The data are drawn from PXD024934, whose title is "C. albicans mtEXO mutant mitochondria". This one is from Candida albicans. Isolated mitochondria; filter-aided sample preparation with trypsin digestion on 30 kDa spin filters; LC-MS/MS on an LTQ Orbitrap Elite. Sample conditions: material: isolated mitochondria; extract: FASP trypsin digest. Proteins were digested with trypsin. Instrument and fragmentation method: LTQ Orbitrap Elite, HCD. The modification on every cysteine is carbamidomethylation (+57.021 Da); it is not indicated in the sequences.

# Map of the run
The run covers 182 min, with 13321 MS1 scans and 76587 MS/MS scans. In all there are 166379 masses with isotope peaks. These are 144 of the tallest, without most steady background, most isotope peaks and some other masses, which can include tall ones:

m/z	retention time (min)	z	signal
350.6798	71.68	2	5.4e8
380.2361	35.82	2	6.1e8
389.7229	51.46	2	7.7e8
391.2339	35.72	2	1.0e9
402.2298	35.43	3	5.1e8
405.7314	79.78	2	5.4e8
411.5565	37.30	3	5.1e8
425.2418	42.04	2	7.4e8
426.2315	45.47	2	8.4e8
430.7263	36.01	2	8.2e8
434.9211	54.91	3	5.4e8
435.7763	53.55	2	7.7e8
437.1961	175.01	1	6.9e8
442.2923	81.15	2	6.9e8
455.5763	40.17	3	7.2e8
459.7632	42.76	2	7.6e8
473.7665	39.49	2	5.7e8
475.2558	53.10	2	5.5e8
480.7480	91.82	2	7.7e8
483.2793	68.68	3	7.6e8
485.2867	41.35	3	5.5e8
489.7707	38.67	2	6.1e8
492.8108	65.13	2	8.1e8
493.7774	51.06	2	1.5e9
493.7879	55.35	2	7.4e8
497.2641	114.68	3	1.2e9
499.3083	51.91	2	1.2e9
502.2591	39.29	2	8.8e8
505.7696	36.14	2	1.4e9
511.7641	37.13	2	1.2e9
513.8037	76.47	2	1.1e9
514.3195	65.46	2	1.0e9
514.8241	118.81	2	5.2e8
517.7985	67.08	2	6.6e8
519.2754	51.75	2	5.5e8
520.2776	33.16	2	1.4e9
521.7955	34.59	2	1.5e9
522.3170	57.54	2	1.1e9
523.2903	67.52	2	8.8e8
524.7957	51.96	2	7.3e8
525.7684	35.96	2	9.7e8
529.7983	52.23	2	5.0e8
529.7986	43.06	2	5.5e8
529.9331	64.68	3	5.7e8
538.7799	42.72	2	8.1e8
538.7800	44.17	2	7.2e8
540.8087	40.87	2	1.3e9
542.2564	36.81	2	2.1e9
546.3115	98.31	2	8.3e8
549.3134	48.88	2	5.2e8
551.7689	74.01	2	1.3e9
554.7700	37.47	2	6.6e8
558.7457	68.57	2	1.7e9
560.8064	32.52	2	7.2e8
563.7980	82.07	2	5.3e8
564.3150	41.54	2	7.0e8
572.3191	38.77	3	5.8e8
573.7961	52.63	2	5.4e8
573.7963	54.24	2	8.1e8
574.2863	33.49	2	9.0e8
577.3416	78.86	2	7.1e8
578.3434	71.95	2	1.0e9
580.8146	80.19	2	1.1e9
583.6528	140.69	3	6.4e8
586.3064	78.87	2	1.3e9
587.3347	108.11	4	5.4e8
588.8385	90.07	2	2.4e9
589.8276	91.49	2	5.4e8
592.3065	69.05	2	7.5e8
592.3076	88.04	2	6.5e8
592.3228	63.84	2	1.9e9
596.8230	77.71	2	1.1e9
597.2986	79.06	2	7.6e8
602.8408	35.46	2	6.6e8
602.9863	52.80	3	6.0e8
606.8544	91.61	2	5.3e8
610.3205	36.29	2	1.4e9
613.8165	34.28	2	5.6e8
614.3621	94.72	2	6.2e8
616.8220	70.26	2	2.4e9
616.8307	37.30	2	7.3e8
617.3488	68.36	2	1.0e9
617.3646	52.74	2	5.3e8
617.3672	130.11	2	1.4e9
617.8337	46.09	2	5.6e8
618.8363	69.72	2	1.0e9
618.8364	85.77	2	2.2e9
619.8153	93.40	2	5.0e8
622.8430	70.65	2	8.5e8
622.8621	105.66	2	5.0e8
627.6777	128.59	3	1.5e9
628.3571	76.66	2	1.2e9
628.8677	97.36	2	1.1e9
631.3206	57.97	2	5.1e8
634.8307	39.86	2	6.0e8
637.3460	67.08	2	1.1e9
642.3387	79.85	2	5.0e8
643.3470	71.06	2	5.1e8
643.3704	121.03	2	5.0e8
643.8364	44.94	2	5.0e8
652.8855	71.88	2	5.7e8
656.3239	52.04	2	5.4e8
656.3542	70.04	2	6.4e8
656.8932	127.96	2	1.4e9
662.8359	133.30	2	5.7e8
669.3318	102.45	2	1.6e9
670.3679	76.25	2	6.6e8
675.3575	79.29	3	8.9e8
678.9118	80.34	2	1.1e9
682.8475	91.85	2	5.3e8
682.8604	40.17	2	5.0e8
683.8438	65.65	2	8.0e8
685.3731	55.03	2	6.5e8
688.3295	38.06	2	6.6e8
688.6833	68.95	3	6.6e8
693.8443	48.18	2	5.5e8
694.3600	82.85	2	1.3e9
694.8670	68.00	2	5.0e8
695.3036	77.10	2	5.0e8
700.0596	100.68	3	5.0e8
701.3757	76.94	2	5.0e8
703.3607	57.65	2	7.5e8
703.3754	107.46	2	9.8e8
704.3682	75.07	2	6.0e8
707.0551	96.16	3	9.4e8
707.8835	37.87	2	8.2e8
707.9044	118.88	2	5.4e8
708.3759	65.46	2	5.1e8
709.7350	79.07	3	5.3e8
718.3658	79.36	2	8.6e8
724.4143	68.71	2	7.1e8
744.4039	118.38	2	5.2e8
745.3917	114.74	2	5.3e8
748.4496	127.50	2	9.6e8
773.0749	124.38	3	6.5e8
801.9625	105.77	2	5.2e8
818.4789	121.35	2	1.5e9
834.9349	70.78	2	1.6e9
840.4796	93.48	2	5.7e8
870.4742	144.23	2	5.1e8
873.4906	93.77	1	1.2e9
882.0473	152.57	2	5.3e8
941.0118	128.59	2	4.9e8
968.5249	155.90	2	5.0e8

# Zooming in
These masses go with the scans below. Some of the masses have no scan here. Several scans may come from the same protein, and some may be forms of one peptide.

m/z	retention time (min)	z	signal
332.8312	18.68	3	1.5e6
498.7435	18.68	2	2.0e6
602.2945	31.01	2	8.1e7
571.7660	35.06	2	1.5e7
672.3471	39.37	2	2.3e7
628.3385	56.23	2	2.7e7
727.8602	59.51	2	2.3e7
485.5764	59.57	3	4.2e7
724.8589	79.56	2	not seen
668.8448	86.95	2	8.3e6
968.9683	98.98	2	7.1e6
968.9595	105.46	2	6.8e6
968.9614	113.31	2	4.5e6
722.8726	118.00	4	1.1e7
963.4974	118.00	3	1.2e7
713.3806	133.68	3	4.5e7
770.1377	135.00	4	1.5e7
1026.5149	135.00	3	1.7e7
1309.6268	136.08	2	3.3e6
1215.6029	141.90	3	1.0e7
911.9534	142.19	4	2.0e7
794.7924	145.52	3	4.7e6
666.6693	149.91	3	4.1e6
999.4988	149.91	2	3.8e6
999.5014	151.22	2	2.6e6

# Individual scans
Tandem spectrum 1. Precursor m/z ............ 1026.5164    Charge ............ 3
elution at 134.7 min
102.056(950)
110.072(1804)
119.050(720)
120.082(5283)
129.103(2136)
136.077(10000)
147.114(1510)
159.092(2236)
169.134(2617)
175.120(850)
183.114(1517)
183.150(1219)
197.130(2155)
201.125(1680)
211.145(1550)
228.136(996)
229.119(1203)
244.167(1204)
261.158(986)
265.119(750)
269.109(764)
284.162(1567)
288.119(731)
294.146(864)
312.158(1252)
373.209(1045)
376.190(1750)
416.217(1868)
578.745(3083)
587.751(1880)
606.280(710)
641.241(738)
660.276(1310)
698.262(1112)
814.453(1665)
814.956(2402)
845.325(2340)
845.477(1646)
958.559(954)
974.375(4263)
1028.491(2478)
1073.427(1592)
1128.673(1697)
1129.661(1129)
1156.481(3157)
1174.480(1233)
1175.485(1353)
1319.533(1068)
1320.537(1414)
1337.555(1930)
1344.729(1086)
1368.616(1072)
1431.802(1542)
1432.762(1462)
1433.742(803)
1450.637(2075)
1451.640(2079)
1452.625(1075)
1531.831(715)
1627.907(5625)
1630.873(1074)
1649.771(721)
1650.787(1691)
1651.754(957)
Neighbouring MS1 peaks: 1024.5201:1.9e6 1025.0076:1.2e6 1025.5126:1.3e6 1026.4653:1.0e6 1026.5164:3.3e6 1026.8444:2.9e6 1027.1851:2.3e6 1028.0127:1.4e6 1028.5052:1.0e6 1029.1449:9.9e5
What each peak is:
immonium E 102.056
immonium H 110.072
immonium F 120.082
y1-H2O 129.103
immonium Y 136.077
y1 147.114
internal PV-CO 169.134
internal VT-H2O 183.114
internal LP-CO 183.150
internal PV 197.130
internal VT 201.125
internal LP 211.145
internal IN 228.136
internal EV 229.119
internal TY 265.119
b2 269.109
internal PVS 284.162
internal FEV 376.190
b10-H2O(2+) 578.745
b10(2+) 587.751
b5 641.241
b11-H2O(2+) 660.276
b6 698.262
y15(2+) 814.453
y15(2+) isotope 814.956
b7 845.325
y7 845.477
y8 958.559
b8 974.375
b9 1073.427
y10 1128.673
b10-H2O 1156.481
b10 1174.480
b10 isotope 1175.485
b11-H2O 1319.533
b11-NH3 1320.537
b11 1337.555
y12 1344.729
y13 1431.802
b12 1450.637
b12 isotope 1451.640
y15 1627.907
Top candidate: HMQDEGFEVTYLPVSSEGLINLDDLKK (prob. 99%)
From: Cysteine desulfurase, mitochondrial (NFS1, P87185)

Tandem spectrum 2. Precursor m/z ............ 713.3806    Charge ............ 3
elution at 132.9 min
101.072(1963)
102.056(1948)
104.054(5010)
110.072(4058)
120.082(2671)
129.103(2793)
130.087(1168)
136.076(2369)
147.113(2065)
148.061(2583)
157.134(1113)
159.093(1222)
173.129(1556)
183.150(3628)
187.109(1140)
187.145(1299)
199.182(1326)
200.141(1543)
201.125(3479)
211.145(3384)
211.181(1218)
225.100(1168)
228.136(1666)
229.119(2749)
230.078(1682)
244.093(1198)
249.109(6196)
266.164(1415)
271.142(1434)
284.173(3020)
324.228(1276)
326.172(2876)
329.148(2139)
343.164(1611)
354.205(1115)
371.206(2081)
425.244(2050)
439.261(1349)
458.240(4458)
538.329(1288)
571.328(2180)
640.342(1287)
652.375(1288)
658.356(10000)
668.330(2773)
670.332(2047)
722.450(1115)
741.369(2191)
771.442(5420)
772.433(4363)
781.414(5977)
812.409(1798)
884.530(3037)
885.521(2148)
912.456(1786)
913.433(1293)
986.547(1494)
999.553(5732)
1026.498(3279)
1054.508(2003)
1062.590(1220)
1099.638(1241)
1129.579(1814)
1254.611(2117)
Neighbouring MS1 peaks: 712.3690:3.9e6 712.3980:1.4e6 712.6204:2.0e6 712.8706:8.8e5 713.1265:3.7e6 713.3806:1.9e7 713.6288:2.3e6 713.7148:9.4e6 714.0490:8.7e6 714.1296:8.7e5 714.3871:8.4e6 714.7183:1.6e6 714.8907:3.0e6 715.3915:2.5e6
What each peak is:
immonium E 102.056
immonium M 104.054
immonium H 110.072
y1-H2O 129.103
y1-NH3 130.087
y1 147.113
internal LS-CO 173.129
a2 183.150
internal NI-CO 200.141
internal LS 201.125
b2 211.145
internal SH 225.100
internal NI 228.136
internal ID 229.119
internal NE 244.093
y2-H2O 266.164
y2 284.173
b3 324.228
internal PID 326.172
internal DVN 329.148
internal VNE 343.164
y3 371.206
internal PIDV 425.244
b4 439.261
y4 458.240
b5 538.329
y5 571.328
y6-H2O 640.342
b6 652.375
y6 658.356
internal PIDVNE 668.330
y7 771.442
b7 781.414
y8 884.530
b8 912.456
y9 999.553
b9 1026.498
b11 1254.611
Top candidate: IPIDVNEMNIDLLSISSHK (prob. 85%); alternatively PIIDVNEMNIDLLSISSHK (prob. 10%)
Two adjacent residues could be the other way round.
From: Cysteine desulfurase, mitochondrial (NFS1, P87185)

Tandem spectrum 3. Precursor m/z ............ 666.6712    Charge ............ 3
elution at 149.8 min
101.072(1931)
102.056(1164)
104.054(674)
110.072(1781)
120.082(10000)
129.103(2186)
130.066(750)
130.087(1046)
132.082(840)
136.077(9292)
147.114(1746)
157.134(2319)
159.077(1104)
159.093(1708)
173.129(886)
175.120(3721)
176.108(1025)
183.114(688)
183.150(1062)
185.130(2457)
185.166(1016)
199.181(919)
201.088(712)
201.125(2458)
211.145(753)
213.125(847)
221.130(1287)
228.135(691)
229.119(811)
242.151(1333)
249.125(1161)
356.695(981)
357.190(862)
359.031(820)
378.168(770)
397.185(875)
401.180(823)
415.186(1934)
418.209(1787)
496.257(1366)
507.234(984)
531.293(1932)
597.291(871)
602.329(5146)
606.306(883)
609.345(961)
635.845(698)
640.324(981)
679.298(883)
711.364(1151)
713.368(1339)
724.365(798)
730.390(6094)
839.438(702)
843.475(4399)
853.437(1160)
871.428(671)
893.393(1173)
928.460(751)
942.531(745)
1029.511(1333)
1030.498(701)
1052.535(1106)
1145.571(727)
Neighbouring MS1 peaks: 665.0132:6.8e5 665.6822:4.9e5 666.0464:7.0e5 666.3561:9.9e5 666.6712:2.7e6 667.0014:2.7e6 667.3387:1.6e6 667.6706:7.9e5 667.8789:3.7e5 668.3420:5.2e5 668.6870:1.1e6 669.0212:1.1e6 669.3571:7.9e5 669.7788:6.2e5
What each peak is:
immonium Q 101.072
immonium E 102.056
immonium F 120.082
immonium Y 136.077
internal AI-CO 157.134
y1 175.120
internal AI 185.130
internal EA 201.088
internal EV-CO 201.125
a2 221.130
internal IN 228.135
internal EV 229.119
internal IQ 242.151
b2 249.125
y6-H2O(2+) 356.695
internal VDY 378.168
y3-NH3 401.180
internal AEVD 415.186
y3 418.209
y4 531.293
y5 602.329
b6 679.298
y6-NH3 713.368
y6 730.390
y7 843.475
b8 893.393
Top candidate: FTTEAEVDYVIQAINER (prob. 99%)
From: Cysteine desulfurase, mitochondrial (NFS1, P87185)

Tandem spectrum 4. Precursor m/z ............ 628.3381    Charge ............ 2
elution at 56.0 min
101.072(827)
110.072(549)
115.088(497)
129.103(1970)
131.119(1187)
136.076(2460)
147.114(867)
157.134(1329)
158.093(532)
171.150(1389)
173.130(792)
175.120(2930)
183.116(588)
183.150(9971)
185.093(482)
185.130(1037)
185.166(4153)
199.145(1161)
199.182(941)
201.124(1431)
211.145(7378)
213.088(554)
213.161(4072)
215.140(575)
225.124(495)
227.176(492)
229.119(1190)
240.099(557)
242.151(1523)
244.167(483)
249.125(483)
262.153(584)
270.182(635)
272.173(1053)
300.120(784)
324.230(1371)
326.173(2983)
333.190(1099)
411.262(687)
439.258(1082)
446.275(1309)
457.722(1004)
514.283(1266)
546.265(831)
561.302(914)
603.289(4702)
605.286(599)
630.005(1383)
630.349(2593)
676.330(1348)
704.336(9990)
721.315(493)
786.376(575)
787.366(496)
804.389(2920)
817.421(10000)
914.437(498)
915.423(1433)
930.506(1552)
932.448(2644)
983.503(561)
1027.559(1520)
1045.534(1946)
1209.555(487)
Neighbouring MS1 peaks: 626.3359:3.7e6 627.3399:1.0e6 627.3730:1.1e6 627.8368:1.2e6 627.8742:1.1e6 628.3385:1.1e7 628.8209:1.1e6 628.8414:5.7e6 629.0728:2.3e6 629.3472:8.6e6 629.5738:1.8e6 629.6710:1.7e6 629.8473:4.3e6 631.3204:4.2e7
What each peak is:
immonium Q 101.072
y1-NH3 158.093
y1 175.120
a2 201.124
b2 229.119
internal PII 324.230
b3 326.173
a4 411.262
b4 439.258
y10(2+) 514.283
y5 546.265
y6 603.289
y7 704.336
y8 817.421
y9 930.506
y10 1027.559
Top candidate: LDPIITGGGQER (prob. 99%)
From: Cysteine desulfurase, mitochondrial (NFS1, P87185)

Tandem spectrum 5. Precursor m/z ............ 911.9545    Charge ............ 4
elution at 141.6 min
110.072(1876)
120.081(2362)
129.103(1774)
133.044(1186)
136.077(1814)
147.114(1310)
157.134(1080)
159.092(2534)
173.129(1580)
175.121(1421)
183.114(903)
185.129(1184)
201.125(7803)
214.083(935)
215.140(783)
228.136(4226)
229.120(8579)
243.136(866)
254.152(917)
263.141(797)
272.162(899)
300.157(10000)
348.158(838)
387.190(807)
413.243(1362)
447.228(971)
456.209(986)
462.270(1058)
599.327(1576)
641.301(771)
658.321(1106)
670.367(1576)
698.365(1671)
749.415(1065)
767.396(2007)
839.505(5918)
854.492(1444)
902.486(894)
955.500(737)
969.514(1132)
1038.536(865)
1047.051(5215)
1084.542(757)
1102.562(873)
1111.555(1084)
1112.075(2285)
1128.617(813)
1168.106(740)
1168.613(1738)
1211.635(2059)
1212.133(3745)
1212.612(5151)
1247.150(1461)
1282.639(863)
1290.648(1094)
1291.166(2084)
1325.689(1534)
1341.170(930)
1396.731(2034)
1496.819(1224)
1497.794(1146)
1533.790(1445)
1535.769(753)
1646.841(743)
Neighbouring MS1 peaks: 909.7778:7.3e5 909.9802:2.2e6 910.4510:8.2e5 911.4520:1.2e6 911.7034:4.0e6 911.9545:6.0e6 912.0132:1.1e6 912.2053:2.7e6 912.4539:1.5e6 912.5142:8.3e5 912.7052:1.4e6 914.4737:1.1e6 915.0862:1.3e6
What each peak is:
immonium H 110.072
immonium C(cam) 133.044
immonium Y 136.077
internal IA-CO 157.134
y1 175.121
internal IA 185.129
a2 201.125
internal LE-CO 215.140
b2 229.120
internal LE 243.136
internal YV 263.141
a3 272.162
b3 300.157
internal PSY 348.158
b4 413.243
internal PSYV 447.228
y4 462.270
y5 599.327
y6 670.367
y20(3+) 698.365
y15(2+) 767.396
y8 854.492
y9 969.514
y20-NH3(2+) 1038.536
y20(2+) 1047.051
y10 1084.542
y21-H2O(2+) 1102.562
y21(2+) 1111.555
y22(2+) 1168.106
y22(2+) isotope 1168.613
y23(2+) 1211.635
y23(2+) isotope 1212.133
y12 1212.612
y24(2+) 1247.150
y25(2+) 1290.648
y13 1325.689
y26(2+) 1341.170
y14 1396.731
y15 1533.790
y16 1646.841
Top candidate: DIALSSGSACTSASLEPSYVLHALGADDALAHSSIR isolated at M+2 (prob. 99%)
From: Cysteine desulfurase, mitochondrial (NFS1, P87185)

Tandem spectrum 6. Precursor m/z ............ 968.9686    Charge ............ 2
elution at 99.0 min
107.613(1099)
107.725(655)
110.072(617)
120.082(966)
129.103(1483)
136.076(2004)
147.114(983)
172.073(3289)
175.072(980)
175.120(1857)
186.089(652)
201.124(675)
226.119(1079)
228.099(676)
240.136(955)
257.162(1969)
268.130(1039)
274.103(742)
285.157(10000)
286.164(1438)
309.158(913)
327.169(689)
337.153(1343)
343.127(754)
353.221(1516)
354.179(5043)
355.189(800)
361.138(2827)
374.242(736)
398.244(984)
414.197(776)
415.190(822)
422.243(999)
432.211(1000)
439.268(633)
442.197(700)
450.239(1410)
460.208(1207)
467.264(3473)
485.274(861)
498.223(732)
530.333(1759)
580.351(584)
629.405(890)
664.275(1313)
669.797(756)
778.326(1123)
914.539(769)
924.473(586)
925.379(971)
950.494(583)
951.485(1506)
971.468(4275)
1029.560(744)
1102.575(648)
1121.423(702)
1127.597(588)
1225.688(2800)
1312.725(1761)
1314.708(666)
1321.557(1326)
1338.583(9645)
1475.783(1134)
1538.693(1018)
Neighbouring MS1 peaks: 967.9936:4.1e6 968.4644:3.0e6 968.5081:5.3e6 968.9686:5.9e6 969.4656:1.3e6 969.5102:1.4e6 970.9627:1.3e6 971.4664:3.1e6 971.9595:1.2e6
What each peak is:
immonium F 120.082
y1-H2O 129.103
y1 147.114
b2 172.073
y2-NH3 201.124
a3 257.162
b3-NH3 268.130
b3 285.157
b4 398.244
b5-H2O 467.264
b5 485.274
b6-H2O 580.351
y6 664.275
y12(2+) 669.797
y7 778.326
y8 925.379
y12-NH3 1321.557
y12 1338.583
y14 1538.693
Top candidate: NGLLSIPSTQFNGCNDAK isolated at M+1 (prob. 99%)
From: Cysteine desulfurase, mitochondrial (NFS1, P87185)

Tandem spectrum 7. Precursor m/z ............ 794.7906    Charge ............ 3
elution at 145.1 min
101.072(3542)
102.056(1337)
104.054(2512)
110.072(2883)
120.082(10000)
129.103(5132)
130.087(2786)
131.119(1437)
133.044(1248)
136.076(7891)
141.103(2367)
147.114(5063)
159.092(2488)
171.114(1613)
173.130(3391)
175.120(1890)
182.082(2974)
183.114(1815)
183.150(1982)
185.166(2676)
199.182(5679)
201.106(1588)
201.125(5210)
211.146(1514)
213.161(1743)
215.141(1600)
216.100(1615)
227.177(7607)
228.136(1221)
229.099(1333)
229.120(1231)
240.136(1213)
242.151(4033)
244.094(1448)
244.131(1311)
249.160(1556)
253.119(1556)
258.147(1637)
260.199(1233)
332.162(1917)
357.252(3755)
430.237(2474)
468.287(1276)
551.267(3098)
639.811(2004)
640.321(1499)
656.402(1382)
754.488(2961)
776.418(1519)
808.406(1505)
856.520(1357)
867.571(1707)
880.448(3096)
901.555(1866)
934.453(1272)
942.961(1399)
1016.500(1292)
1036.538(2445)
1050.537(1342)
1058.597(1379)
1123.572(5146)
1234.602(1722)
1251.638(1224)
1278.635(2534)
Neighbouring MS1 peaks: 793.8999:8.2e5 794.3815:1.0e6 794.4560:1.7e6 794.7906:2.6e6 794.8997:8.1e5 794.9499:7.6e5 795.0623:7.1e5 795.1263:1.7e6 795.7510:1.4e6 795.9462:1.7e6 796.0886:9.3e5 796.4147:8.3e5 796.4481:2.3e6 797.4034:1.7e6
What each peak is:
immonium Q 101.072
immonium E 102.056
immonium M 104.054
y1-H2O 129.103
y1-NH3 130.087
y1 147.114
b2 244.131
y2 260.199
y3 357.252
y4-NH3 468.287
b6 656.402
y7 754.488
b8 856.520
y8 867.571
b10 1058.597
Top candidate: KDTVLVSIMAVNNEIGVIQPLK isolated at M+1 (prob. 75%); alternatively KDTVLVSIMAVN[+0.9840]NEIGVIQPLK (prob. 10%)
Either deamidation, or the instrument picked a heavier isotope.
From: Cysteine desulfurase, mitochondrial (NFS1, P87185)

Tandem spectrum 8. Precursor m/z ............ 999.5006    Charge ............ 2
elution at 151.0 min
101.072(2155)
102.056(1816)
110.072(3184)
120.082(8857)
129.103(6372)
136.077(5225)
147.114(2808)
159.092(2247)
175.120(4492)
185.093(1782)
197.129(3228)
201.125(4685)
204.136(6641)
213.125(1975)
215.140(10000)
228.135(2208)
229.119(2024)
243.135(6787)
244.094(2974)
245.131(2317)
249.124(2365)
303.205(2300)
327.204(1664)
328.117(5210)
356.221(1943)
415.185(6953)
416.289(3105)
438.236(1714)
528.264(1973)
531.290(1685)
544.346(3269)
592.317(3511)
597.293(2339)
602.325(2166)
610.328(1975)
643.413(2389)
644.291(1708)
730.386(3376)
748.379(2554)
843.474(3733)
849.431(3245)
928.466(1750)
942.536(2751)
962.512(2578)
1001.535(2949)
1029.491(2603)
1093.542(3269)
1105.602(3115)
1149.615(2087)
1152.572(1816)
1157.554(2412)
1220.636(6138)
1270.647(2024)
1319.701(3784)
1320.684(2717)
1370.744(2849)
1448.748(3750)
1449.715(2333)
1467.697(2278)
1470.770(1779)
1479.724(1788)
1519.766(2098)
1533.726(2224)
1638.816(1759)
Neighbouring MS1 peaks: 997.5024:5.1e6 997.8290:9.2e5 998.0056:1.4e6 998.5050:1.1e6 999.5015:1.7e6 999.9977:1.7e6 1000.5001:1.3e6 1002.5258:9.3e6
The same neutral mass as scan 3, in a different charge state. Recurring here: scan 3's b2, y1, y4, y5, y6 and y7.
What each peak is:
immonium Q 101.072
immonium E 102.056
immonium F 120.082
immonium Y 136.077
y1 175.120
b2 249.124
internal AEVD 415.185
y4 531.290
y5 602.325
y6 730.386
y7 843.474
y8 942.536
y9 1105.602
y10 1220.636
y11 1319.701
y12 1448.748
b13-H2O 1449.715
b13 1467.697
y13 1519.766
Top candidate: FTTEAEVDYVIQAINER (prob. 99%)
From: Cysteine desulfurase, mitochondrial (NFS1, P87185)

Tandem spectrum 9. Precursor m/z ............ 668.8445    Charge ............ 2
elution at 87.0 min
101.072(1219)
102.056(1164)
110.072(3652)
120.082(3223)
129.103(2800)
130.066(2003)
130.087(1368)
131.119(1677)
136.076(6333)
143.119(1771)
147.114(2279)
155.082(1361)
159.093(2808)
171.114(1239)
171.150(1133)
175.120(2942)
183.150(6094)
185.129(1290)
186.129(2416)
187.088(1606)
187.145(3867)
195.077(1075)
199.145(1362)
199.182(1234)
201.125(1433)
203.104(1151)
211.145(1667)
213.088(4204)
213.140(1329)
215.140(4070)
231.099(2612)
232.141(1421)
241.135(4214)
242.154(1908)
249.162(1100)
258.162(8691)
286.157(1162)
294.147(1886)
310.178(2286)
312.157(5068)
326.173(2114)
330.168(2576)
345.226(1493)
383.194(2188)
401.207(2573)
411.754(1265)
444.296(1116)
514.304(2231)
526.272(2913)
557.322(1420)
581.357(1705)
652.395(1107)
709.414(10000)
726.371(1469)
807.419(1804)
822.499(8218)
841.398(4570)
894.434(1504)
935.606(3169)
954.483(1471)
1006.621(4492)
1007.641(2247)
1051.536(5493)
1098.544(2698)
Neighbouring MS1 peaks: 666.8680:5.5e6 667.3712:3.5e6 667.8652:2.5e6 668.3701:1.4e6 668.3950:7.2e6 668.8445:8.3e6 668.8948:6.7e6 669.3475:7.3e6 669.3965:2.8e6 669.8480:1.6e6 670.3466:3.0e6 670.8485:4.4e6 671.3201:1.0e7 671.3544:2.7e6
What each peak is:
immonium E 102.056
y1-H2O 129.103
y1-NH3 130.087
immonium Y 136.076
y1 147.114
immonium W 159.093
a2 258.162
b2 286.157
y2 310.178
internal PID 326.173
y9(2+) 526.272
y6 726.371
y7 841.398
y8 954.483
y9 1051.536
Top candidate: WVPIDTSVEYK (prob. 99%)
From: J domain-containing protein (CAALFM_CR05130CA, A0A1D8PSY2)
Further peaks fit a co-eluting peptide: ETVALLGAHVLGR/2 at m/z 668.39, with y1 175.120, b2 231.099, y2 232.141, b3 330.168, y3 345.226, b4 401.207, y4 444.296, y5 581.357, y6 652.395, y7 709.414, y8 822.499, y10 1006.621

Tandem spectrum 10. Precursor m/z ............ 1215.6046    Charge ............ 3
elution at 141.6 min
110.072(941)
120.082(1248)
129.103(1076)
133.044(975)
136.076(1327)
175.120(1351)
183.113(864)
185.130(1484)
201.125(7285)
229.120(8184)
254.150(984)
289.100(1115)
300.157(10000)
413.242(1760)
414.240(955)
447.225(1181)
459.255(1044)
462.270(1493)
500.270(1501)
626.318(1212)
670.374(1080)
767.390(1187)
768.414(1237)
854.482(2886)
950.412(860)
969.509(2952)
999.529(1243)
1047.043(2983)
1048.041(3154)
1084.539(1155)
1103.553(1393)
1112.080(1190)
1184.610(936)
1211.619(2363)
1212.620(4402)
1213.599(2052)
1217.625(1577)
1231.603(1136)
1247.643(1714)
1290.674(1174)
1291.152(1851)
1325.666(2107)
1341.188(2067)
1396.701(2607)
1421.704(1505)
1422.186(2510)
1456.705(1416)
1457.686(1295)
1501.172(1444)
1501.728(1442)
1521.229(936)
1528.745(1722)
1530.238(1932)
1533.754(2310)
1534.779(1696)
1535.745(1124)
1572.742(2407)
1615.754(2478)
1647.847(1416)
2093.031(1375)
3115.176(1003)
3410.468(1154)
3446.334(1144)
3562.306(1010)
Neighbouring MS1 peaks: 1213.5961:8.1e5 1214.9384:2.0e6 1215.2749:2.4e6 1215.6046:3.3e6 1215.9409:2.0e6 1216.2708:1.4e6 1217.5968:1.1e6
What each peak is:
immonium H 110.072
immonium C(cam) 133.044
immonium Y 136.076
y1 175.120
internal IA 185.130
a2 201.125
b2 229.120
b3 300.157
b4 413.242
internal PSYV 447.225
y4 462.270
b5 500.270
b7-H2O 626.318
y6 670.374
y15(2+) 767.390
y8 854.482
y9 969.509
y20(2+) 1047.043
y10 1084.539
y23(2+) 1211.619
y12 1212.620
y25(2+) 1290.674
y13 1325.666
y26(2+) 1341.188
y14 1396.701
y28(2+) 1456.705
y30(2+) 1528.745
y15 1533.754
y32(2+) 1615.754
Top candidate: DIALSSGSACTSASLEPSYVLHALGADDALAHSSIR isolated at M+2 (prob. 99%)
From: Cysteine desulfurase, mitochondrial (NFS1, P87185)

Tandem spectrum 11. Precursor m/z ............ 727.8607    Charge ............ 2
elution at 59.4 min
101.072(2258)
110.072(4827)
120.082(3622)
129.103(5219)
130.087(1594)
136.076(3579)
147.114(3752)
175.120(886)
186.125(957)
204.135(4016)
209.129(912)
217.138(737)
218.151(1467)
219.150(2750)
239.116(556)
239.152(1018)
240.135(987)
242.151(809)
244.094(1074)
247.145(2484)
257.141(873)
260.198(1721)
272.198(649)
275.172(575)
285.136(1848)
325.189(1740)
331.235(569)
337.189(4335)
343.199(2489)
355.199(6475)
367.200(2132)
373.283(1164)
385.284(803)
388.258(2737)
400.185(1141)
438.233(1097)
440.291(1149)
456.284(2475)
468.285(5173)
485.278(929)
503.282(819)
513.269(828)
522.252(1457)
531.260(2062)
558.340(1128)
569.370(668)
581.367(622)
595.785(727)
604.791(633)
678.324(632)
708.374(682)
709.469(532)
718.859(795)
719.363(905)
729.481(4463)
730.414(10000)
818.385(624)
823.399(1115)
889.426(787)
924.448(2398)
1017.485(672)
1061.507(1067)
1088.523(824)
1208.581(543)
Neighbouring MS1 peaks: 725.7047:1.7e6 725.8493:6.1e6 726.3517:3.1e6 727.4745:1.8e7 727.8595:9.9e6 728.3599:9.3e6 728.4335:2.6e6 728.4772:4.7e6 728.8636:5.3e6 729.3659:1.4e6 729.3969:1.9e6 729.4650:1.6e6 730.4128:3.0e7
What each peak is:
immonium Q 101.072
immonium H 110.072
immonium F 120.082
y1-H2O 129.103
y1-NH3 130.087
immonium Y 136.076
y1 147.114
y2-H2O 186.125
y2 204.135
a2 219.150
b2 247.145
y3 367.200
y4 438.233
y10-H2O(2+) 522.252
y10(2+) 531.260
y11-H2O(2+) 595.785
y11(2+) 604.791
y12(2+) 678.324
y7 708.374
precursor-H2O(2+) 718.859
precursor-H2O(2+) isotope 719.363
b7 818.385
y8 823.399
b8 889.426
y9 924.448
b9 1017.485
y10 1061.507
b10 1088.523
y11 1208.581
Top candidate: VFFHTDAAQAYGK (prob. 99%)
From: Cysteine desulfurase, mitochondrial (NFS1, P87185)

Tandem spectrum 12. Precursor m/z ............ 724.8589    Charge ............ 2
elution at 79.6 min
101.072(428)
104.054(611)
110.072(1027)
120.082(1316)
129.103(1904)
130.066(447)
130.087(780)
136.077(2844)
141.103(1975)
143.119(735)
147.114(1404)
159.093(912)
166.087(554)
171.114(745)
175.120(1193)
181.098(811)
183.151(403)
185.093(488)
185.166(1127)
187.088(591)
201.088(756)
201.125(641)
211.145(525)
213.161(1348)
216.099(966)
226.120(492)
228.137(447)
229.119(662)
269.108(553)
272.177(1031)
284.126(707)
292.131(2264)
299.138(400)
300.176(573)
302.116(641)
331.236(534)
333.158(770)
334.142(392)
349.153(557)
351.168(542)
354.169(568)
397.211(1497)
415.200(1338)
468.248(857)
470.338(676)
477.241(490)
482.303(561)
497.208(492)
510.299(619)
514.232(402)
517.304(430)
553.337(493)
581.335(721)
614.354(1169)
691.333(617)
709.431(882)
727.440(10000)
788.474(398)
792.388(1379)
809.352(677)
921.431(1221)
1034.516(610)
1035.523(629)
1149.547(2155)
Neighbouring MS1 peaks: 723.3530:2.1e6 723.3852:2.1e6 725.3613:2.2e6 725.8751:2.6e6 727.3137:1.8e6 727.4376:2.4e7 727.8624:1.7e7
What each peak is:
immonium Q 101.072
immonium W 159.093
y1 175.120
a2 272.177
b2 300.176
b3 415.200
y6 691.333
y7 792.388
y8 921.431
y9 1034.516
y9 isotope 1035.523
y10 1149.547
Top candidate: LWDLETGETTQR (prob. 99%)
From: Small ribosomal subunit protein RACK1 (ASC1, P83774)

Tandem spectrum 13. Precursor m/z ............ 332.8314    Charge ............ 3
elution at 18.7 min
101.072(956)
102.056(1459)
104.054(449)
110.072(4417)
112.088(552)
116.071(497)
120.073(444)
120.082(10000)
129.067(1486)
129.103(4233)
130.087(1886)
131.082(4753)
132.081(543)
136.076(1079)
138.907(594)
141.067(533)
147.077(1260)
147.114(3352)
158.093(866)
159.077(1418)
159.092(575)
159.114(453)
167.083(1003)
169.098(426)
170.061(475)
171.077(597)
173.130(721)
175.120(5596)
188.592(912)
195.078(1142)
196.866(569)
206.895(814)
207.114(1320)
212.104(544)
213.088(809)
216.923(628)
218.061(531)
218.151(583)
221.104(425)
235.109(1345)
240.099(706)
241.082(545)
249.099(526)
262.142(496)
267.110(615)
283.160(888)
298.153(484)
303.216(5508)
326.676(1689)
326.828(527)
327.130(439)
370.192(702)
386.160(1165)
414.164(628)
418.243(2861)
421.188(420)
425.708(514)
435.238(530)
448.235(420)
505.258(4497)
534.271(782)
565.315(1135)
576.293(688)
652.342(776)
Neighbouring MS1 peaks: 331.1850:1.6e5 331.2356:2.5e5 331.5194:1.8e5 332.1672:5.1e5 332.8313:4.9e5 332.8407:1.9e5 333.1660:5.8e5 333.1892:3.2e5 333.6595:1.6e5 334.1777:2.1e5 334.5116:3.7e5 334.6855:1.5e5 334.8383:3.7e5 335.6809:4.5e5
What each peak is:
a1 101.072
immonium E 102.056
immonium R-NH3 112.088
immonium F 120.082
y1-NH3 158.093
y1 175.120
b2-H2O 240.099
b2-NH3 241.082
y4(2+) 283.160
y2 303.216
y5(2+) 326.676
precursor-H2O(3+) 326.828
b3-H2O 327.130
y6(2+) 370.192
b4-H2O 414.164
y3 418.243
y7-H2O(2+) 425.708
y4 565.315
y5 652.342
Top candidate: QESSFDKR (prob. 99%)
From: Cysteine desulfurase, mitochondrial (NFS1, P87185)

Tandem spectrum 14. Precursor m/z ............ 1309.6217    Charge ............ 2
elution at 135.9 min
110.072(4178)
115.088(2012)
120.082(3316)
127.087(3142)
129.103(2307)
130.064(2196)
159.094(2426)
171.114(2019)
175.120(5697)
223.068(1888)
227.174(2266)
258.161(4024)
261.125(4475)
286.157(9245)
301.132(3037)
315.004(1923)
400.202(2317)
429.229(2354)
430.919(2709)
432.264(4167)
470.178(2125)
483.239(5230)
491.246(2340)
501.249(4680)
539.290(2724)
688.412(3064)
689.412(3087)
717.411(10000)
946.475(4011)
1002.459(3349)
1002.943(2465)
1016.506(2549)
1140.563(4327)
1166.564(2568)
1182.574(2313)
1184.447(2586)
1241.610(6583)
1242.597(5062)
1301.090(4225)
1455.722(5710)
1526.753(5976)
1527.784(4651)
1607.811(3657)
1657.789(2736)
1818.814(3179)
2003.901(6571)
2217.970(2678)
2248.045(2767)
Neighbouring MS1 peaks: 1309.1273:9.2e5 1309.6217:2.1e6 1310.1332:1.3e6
What each peak is:
immonium H 110.072
immonium W 159.094
internal IG 171.114
y1 175.120
a2 258.161
b2 286.157
internal WN 301.132
b3 400.202
y4 432.264
b4-H2O 483.239
b4 501.249
y6 717.411
y8 946.475
y18(2+) 1002.459
y10 1140.563
y21(2+) 1166.564
y11 1241.610
y13 1455.722
y14 1526.753
y15 1657.789
y18 2003.901
Top candidate: VWNTIGECMATLTGHNDWVSAVR isolated at M+1 (prob. 99%)
From: Small ribosomal subunit protein RACK1 (ASC1, P83774)

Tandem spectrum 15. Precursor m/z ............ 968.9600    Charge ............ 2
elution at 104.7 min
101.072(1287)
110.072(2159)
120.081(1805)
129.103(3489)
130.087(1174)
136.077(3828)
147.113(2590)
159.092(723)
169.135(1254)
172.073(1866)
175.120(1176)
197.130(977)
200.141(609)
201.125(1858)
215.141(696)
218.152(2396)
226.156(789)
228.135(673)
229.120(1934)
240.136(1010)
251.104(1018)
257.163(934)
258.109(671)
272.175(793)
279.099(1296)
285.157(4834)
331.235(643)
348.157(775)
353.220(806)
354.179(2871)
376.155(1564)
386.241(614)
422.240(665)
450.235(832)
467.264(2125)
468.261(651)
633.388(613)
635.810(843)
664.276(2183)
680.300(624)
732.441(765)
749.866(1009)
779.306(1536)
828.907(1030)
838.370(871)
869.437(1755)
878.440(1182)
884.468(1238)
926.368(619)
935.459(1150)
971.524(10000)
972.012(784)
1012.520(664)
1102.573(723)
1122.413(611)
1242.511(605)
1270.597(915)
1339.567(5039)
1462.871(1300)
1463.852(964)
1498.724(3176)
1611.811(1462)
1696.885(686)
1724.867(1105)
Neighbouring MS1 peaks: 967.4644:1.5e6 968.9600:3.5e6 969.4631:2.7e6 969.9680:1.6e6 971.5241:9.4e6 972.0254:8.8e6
What each peak is:
immonium Q 101.072
immonium F 120.081
y1-H2O 129.103
y1-NH3 130.087
y1 147.113
b2 172.073
y2-H2O 200.141
y2-NH3 201.125
y2 218.152
a3 257.163
b3 285.157
b5-H2O 467.264
y6 664.276
y7 779.306
y8 926.368
y11 1242.511
y12 1339.567
Top candidate: NGLLSIPSTQFN[+0.9840]GCNDAK (prob. 99%)
From: Cysteine desulfurase, mitochondrial (NFS1, P87185)

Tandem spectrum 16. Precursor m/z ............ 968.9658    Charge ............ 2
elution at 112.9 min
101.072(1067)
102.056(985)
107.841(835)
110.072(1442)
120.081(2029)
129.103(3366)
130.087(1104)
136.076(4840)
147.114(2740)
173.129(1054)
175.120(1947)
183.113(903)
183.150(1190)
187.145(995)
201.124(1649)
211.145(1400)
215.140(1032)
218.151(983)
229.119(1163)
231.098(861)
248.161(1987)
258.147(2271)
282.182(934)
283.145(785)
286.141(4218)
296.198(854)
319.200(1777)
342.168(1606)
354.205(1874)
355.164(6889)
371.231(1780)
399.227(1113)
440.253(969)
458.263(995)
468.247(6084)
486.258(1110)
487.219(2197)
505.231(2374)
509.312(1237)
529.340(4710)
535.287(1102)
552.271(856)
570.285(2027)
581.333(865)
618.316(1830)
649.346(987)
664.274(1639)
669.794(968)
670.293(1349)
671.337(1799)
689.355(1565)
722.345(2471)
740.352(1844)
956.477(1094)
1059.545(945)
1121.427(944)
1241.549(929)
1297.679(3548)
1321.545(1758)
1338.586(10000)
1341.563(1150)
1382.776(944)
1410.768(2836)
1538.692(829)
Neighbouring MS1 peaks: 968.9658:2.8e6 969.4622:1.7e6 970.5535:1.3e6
The same precursor as scan 15, but 8 min later. A modification may sit on another residue here, which would move the fragments between the two sites. The peaks in common include that scan's y1, y2 and y6.
What each peak is:
immonium Q 101.072
immonium F 120.081
y1-H2O 129.103
y1-NH3 130.087
y1 147.114
y2-NH3 201.124
y2 218.151
a3 258.147
b3 286.141
a4 371.231
b4 399.227
a5 458.263
b5-H2O 468.247
b5 486.258
b6-H2O 581.333
y6 664.274
y12(2+) 669.794
y12(2+) isotope 670.293
y12-NH3 1321.545
y12 1338.586
y14 1538.692
Top candidate: N[+0.9840]GLLSIPSTQFNGCNDAK (prob. 90%)
From: Cysteine desulfurase, mitochondrial (NFS1, P87185)

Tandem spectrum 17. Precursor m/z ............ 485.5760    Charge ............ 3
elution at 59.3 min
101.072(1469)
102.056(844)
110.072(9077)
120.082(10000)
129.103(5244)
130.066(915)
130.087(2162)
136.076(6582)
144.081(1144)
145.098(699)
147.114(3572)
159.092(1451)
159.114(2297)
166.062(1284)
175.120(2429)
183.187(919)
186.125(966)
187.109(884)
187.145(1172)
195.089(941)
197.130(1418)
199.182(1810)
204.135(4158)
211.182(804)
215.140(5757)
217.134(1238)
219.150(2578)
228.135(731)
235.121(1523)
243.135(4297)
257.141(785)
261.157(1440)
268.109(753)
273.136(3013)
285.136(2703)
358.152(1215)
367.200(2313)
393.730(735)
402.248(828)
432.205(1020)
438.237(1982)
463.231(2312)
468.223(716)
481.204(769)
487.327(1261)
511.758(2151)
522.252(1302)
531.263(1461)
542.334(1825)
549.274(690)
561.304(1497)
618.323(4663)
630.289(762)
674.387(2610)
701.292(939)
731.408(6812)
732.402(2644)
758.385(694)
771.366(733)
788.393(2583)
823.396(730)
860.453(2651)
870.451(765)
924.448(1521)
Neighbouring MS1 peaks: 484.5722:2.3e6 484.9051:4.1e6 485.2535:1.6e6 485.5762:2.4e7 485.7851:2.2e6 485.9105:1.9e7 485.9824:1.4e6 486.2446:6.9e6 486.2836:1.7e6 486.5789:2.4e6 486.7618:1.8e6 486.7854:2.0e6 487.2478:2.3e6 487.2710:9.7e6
Same neutral mass as scan 11, at another charge and at about the same time. Shared peaks include scan 11's y1, y2, y3, y4, y8 and y9.
What each peak is:
immonium Q 101.072
immonium H 110.072
immonium F 120.082
y1-H2O 129.103
y1-NH3 130.087
immonium Y 136.076
y1 147.114
y2-H2O 186.125
y2-NH3 187.109
y2 204.135
a2 219.150
y3 367.200
internal FFH 432.205
y4 438.237
y10-H2O(2+) 522.252
y5-NH3 549.274
y8 823.396
y9 924.448
Top candidate: VFFHTDAAQAYGK (prob. 99%)
From: Cysteine desulfurase, mitochondrial (NFS1, P87185)

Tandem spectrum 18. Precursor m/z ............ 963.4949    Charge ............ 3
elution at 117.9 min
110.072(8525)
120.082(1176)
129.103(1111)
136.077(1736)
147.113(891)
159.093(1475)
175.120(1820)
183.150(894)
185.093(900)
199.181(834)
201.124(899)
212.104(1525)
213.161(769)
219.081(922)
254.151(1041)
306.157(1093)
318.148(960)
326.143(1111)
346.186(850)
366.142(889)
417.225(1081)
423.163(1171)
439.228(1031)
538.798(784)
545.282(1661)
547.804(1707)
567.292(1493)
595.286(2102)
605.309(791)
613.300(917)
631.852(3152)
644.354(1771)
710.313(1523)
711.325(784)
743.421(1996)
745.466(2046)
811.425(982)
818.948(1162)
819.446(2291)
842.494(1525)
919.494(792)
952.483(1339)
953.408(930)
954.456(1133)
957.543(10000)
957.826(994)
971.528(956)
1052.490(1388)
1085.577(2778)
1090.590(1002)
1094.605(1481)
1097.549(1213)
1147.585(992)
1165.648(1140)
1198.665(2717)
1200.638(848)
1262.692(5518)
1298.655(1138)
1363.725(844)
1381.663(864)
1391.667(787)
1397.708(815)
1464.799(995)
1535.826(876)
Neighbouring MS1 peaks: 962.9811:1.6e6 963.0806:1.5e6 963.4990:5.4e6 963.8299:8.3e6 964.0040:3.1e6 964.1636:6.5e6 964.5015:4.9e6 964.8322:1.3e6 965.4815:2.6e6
What each peak is:
immonium H 110.072
immonium W 159.093
y1 175.120
internal VT 201.124
b3-H2O 254.151
internal PAH 306.157
y10-H2O(2+) 538.798
y10(2+) 547.804
a6 567.292
b6 595.286
y12(2+) 631.852
b7 710.313
y7 745.466
b9 953.408
y9 957.543
precursor-NH3(3+) 957.826
b10 1052.490
y10 1094.605
y22(2+) 1147.585
y11 1165.648
y12 1262.692
y13 1363.725
y14 1464.799
y15 1535.826
Top candidate: GTLEGHN[+0.9840]GWVTSLATTPAHPDLLLSGSR (prob. 90%)
From: Small ribosomal subunit protein RACK1 (ASC1, P83774)

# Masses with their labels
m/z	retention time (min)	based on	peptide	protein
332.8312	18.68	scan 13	QESSFDKR	NFS1
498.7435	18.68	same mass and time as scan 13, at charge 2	QESSFDKR	NFS1
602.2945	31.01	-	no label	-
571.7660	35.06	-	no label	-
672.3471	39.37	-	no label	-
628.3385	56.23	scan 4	LDPIITGGGQER	NFS1
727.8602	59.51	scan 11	VFFHTDAAQAYGK	NFS1
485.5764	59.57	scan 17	VFFHTDAAQAYGK	NFS1
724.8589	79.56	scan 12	LWDLETGETTQR	ASC1
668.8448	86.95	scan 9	WVPIDTSVEYK	J domain-containing protein (A0A1D8PSY2)
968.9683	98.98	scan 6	NGLLSIPSTQFNGCNDAK isolated at M+1	NFS1
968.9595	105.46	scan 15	NGLLSIPSTQFN[+0.9840]GCNDAK	NFS1
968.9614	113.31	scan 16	N[+0.9840]GLLSIPSTQFNGCNDAK	NFS1
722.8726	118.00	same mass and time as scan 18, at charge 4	GTLEGHN[+0.9840]GWVTSLATTPAHPDLLLSGSR	ASC1
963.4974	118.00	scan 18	GTLEGHN[+0.9840]GWVTSLATTPAHPDLLLSGSR	ASC1
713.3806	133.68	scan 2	IPIDVNEMNIDLLSISSHK	NFS1
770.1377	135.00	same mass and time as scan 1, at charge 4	HMQDEGFEVTYLPVSSEGLINLDDLKK	NFS1
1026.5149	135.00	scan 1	HMQDEGFEVTYLPVSSEGLINLDDLKK	NFS1
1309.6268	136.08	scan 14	VWNTIGECMATLTGHNDWVSAVR isolated at M+1	ASC1
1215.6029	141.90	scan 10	DIALSSGSACTSASLEPSYVLHALGADDALAHSSIR isolated at M+2	NFS1
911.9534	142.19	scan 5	DIALSSGSACTSASLEPSYVLHALGADDALAHSSIR isolated at M+2	NFS1
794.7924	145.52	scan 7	KDTVLVSIMAVNNEIGVIQPLK isolated at M+1 (uncertain)	NFS1
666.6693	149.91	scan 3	FTTEAEVDYVIQAINER	NFS1
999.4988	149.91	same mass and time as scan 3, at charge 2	FTTEAEVDYVIQAINER	NFS1
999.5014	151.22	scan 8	FTTEAEVDYVIQAINER	NFS1

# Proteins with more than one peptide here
- Scans 1, 2, 3, 4, 5, 6, 7, 8, 10, 11, 13, 15, 16 and 17: 9 peptides of Cysteine desulfurase, mitochondrial (NFS1, P87185). These scans cover residues 195-221, 225-246, 257-288, 308-319, 343-350, 361-378, 403-438 and 444-460 of its 488 residues.
- Scans 12, 14 and 18: 3 peptides of Small ribosomal subunit protein RACK1 (ASC1, P83774). These scans cover residues 11-38, 92-103 and 134-156 of its 317 residues.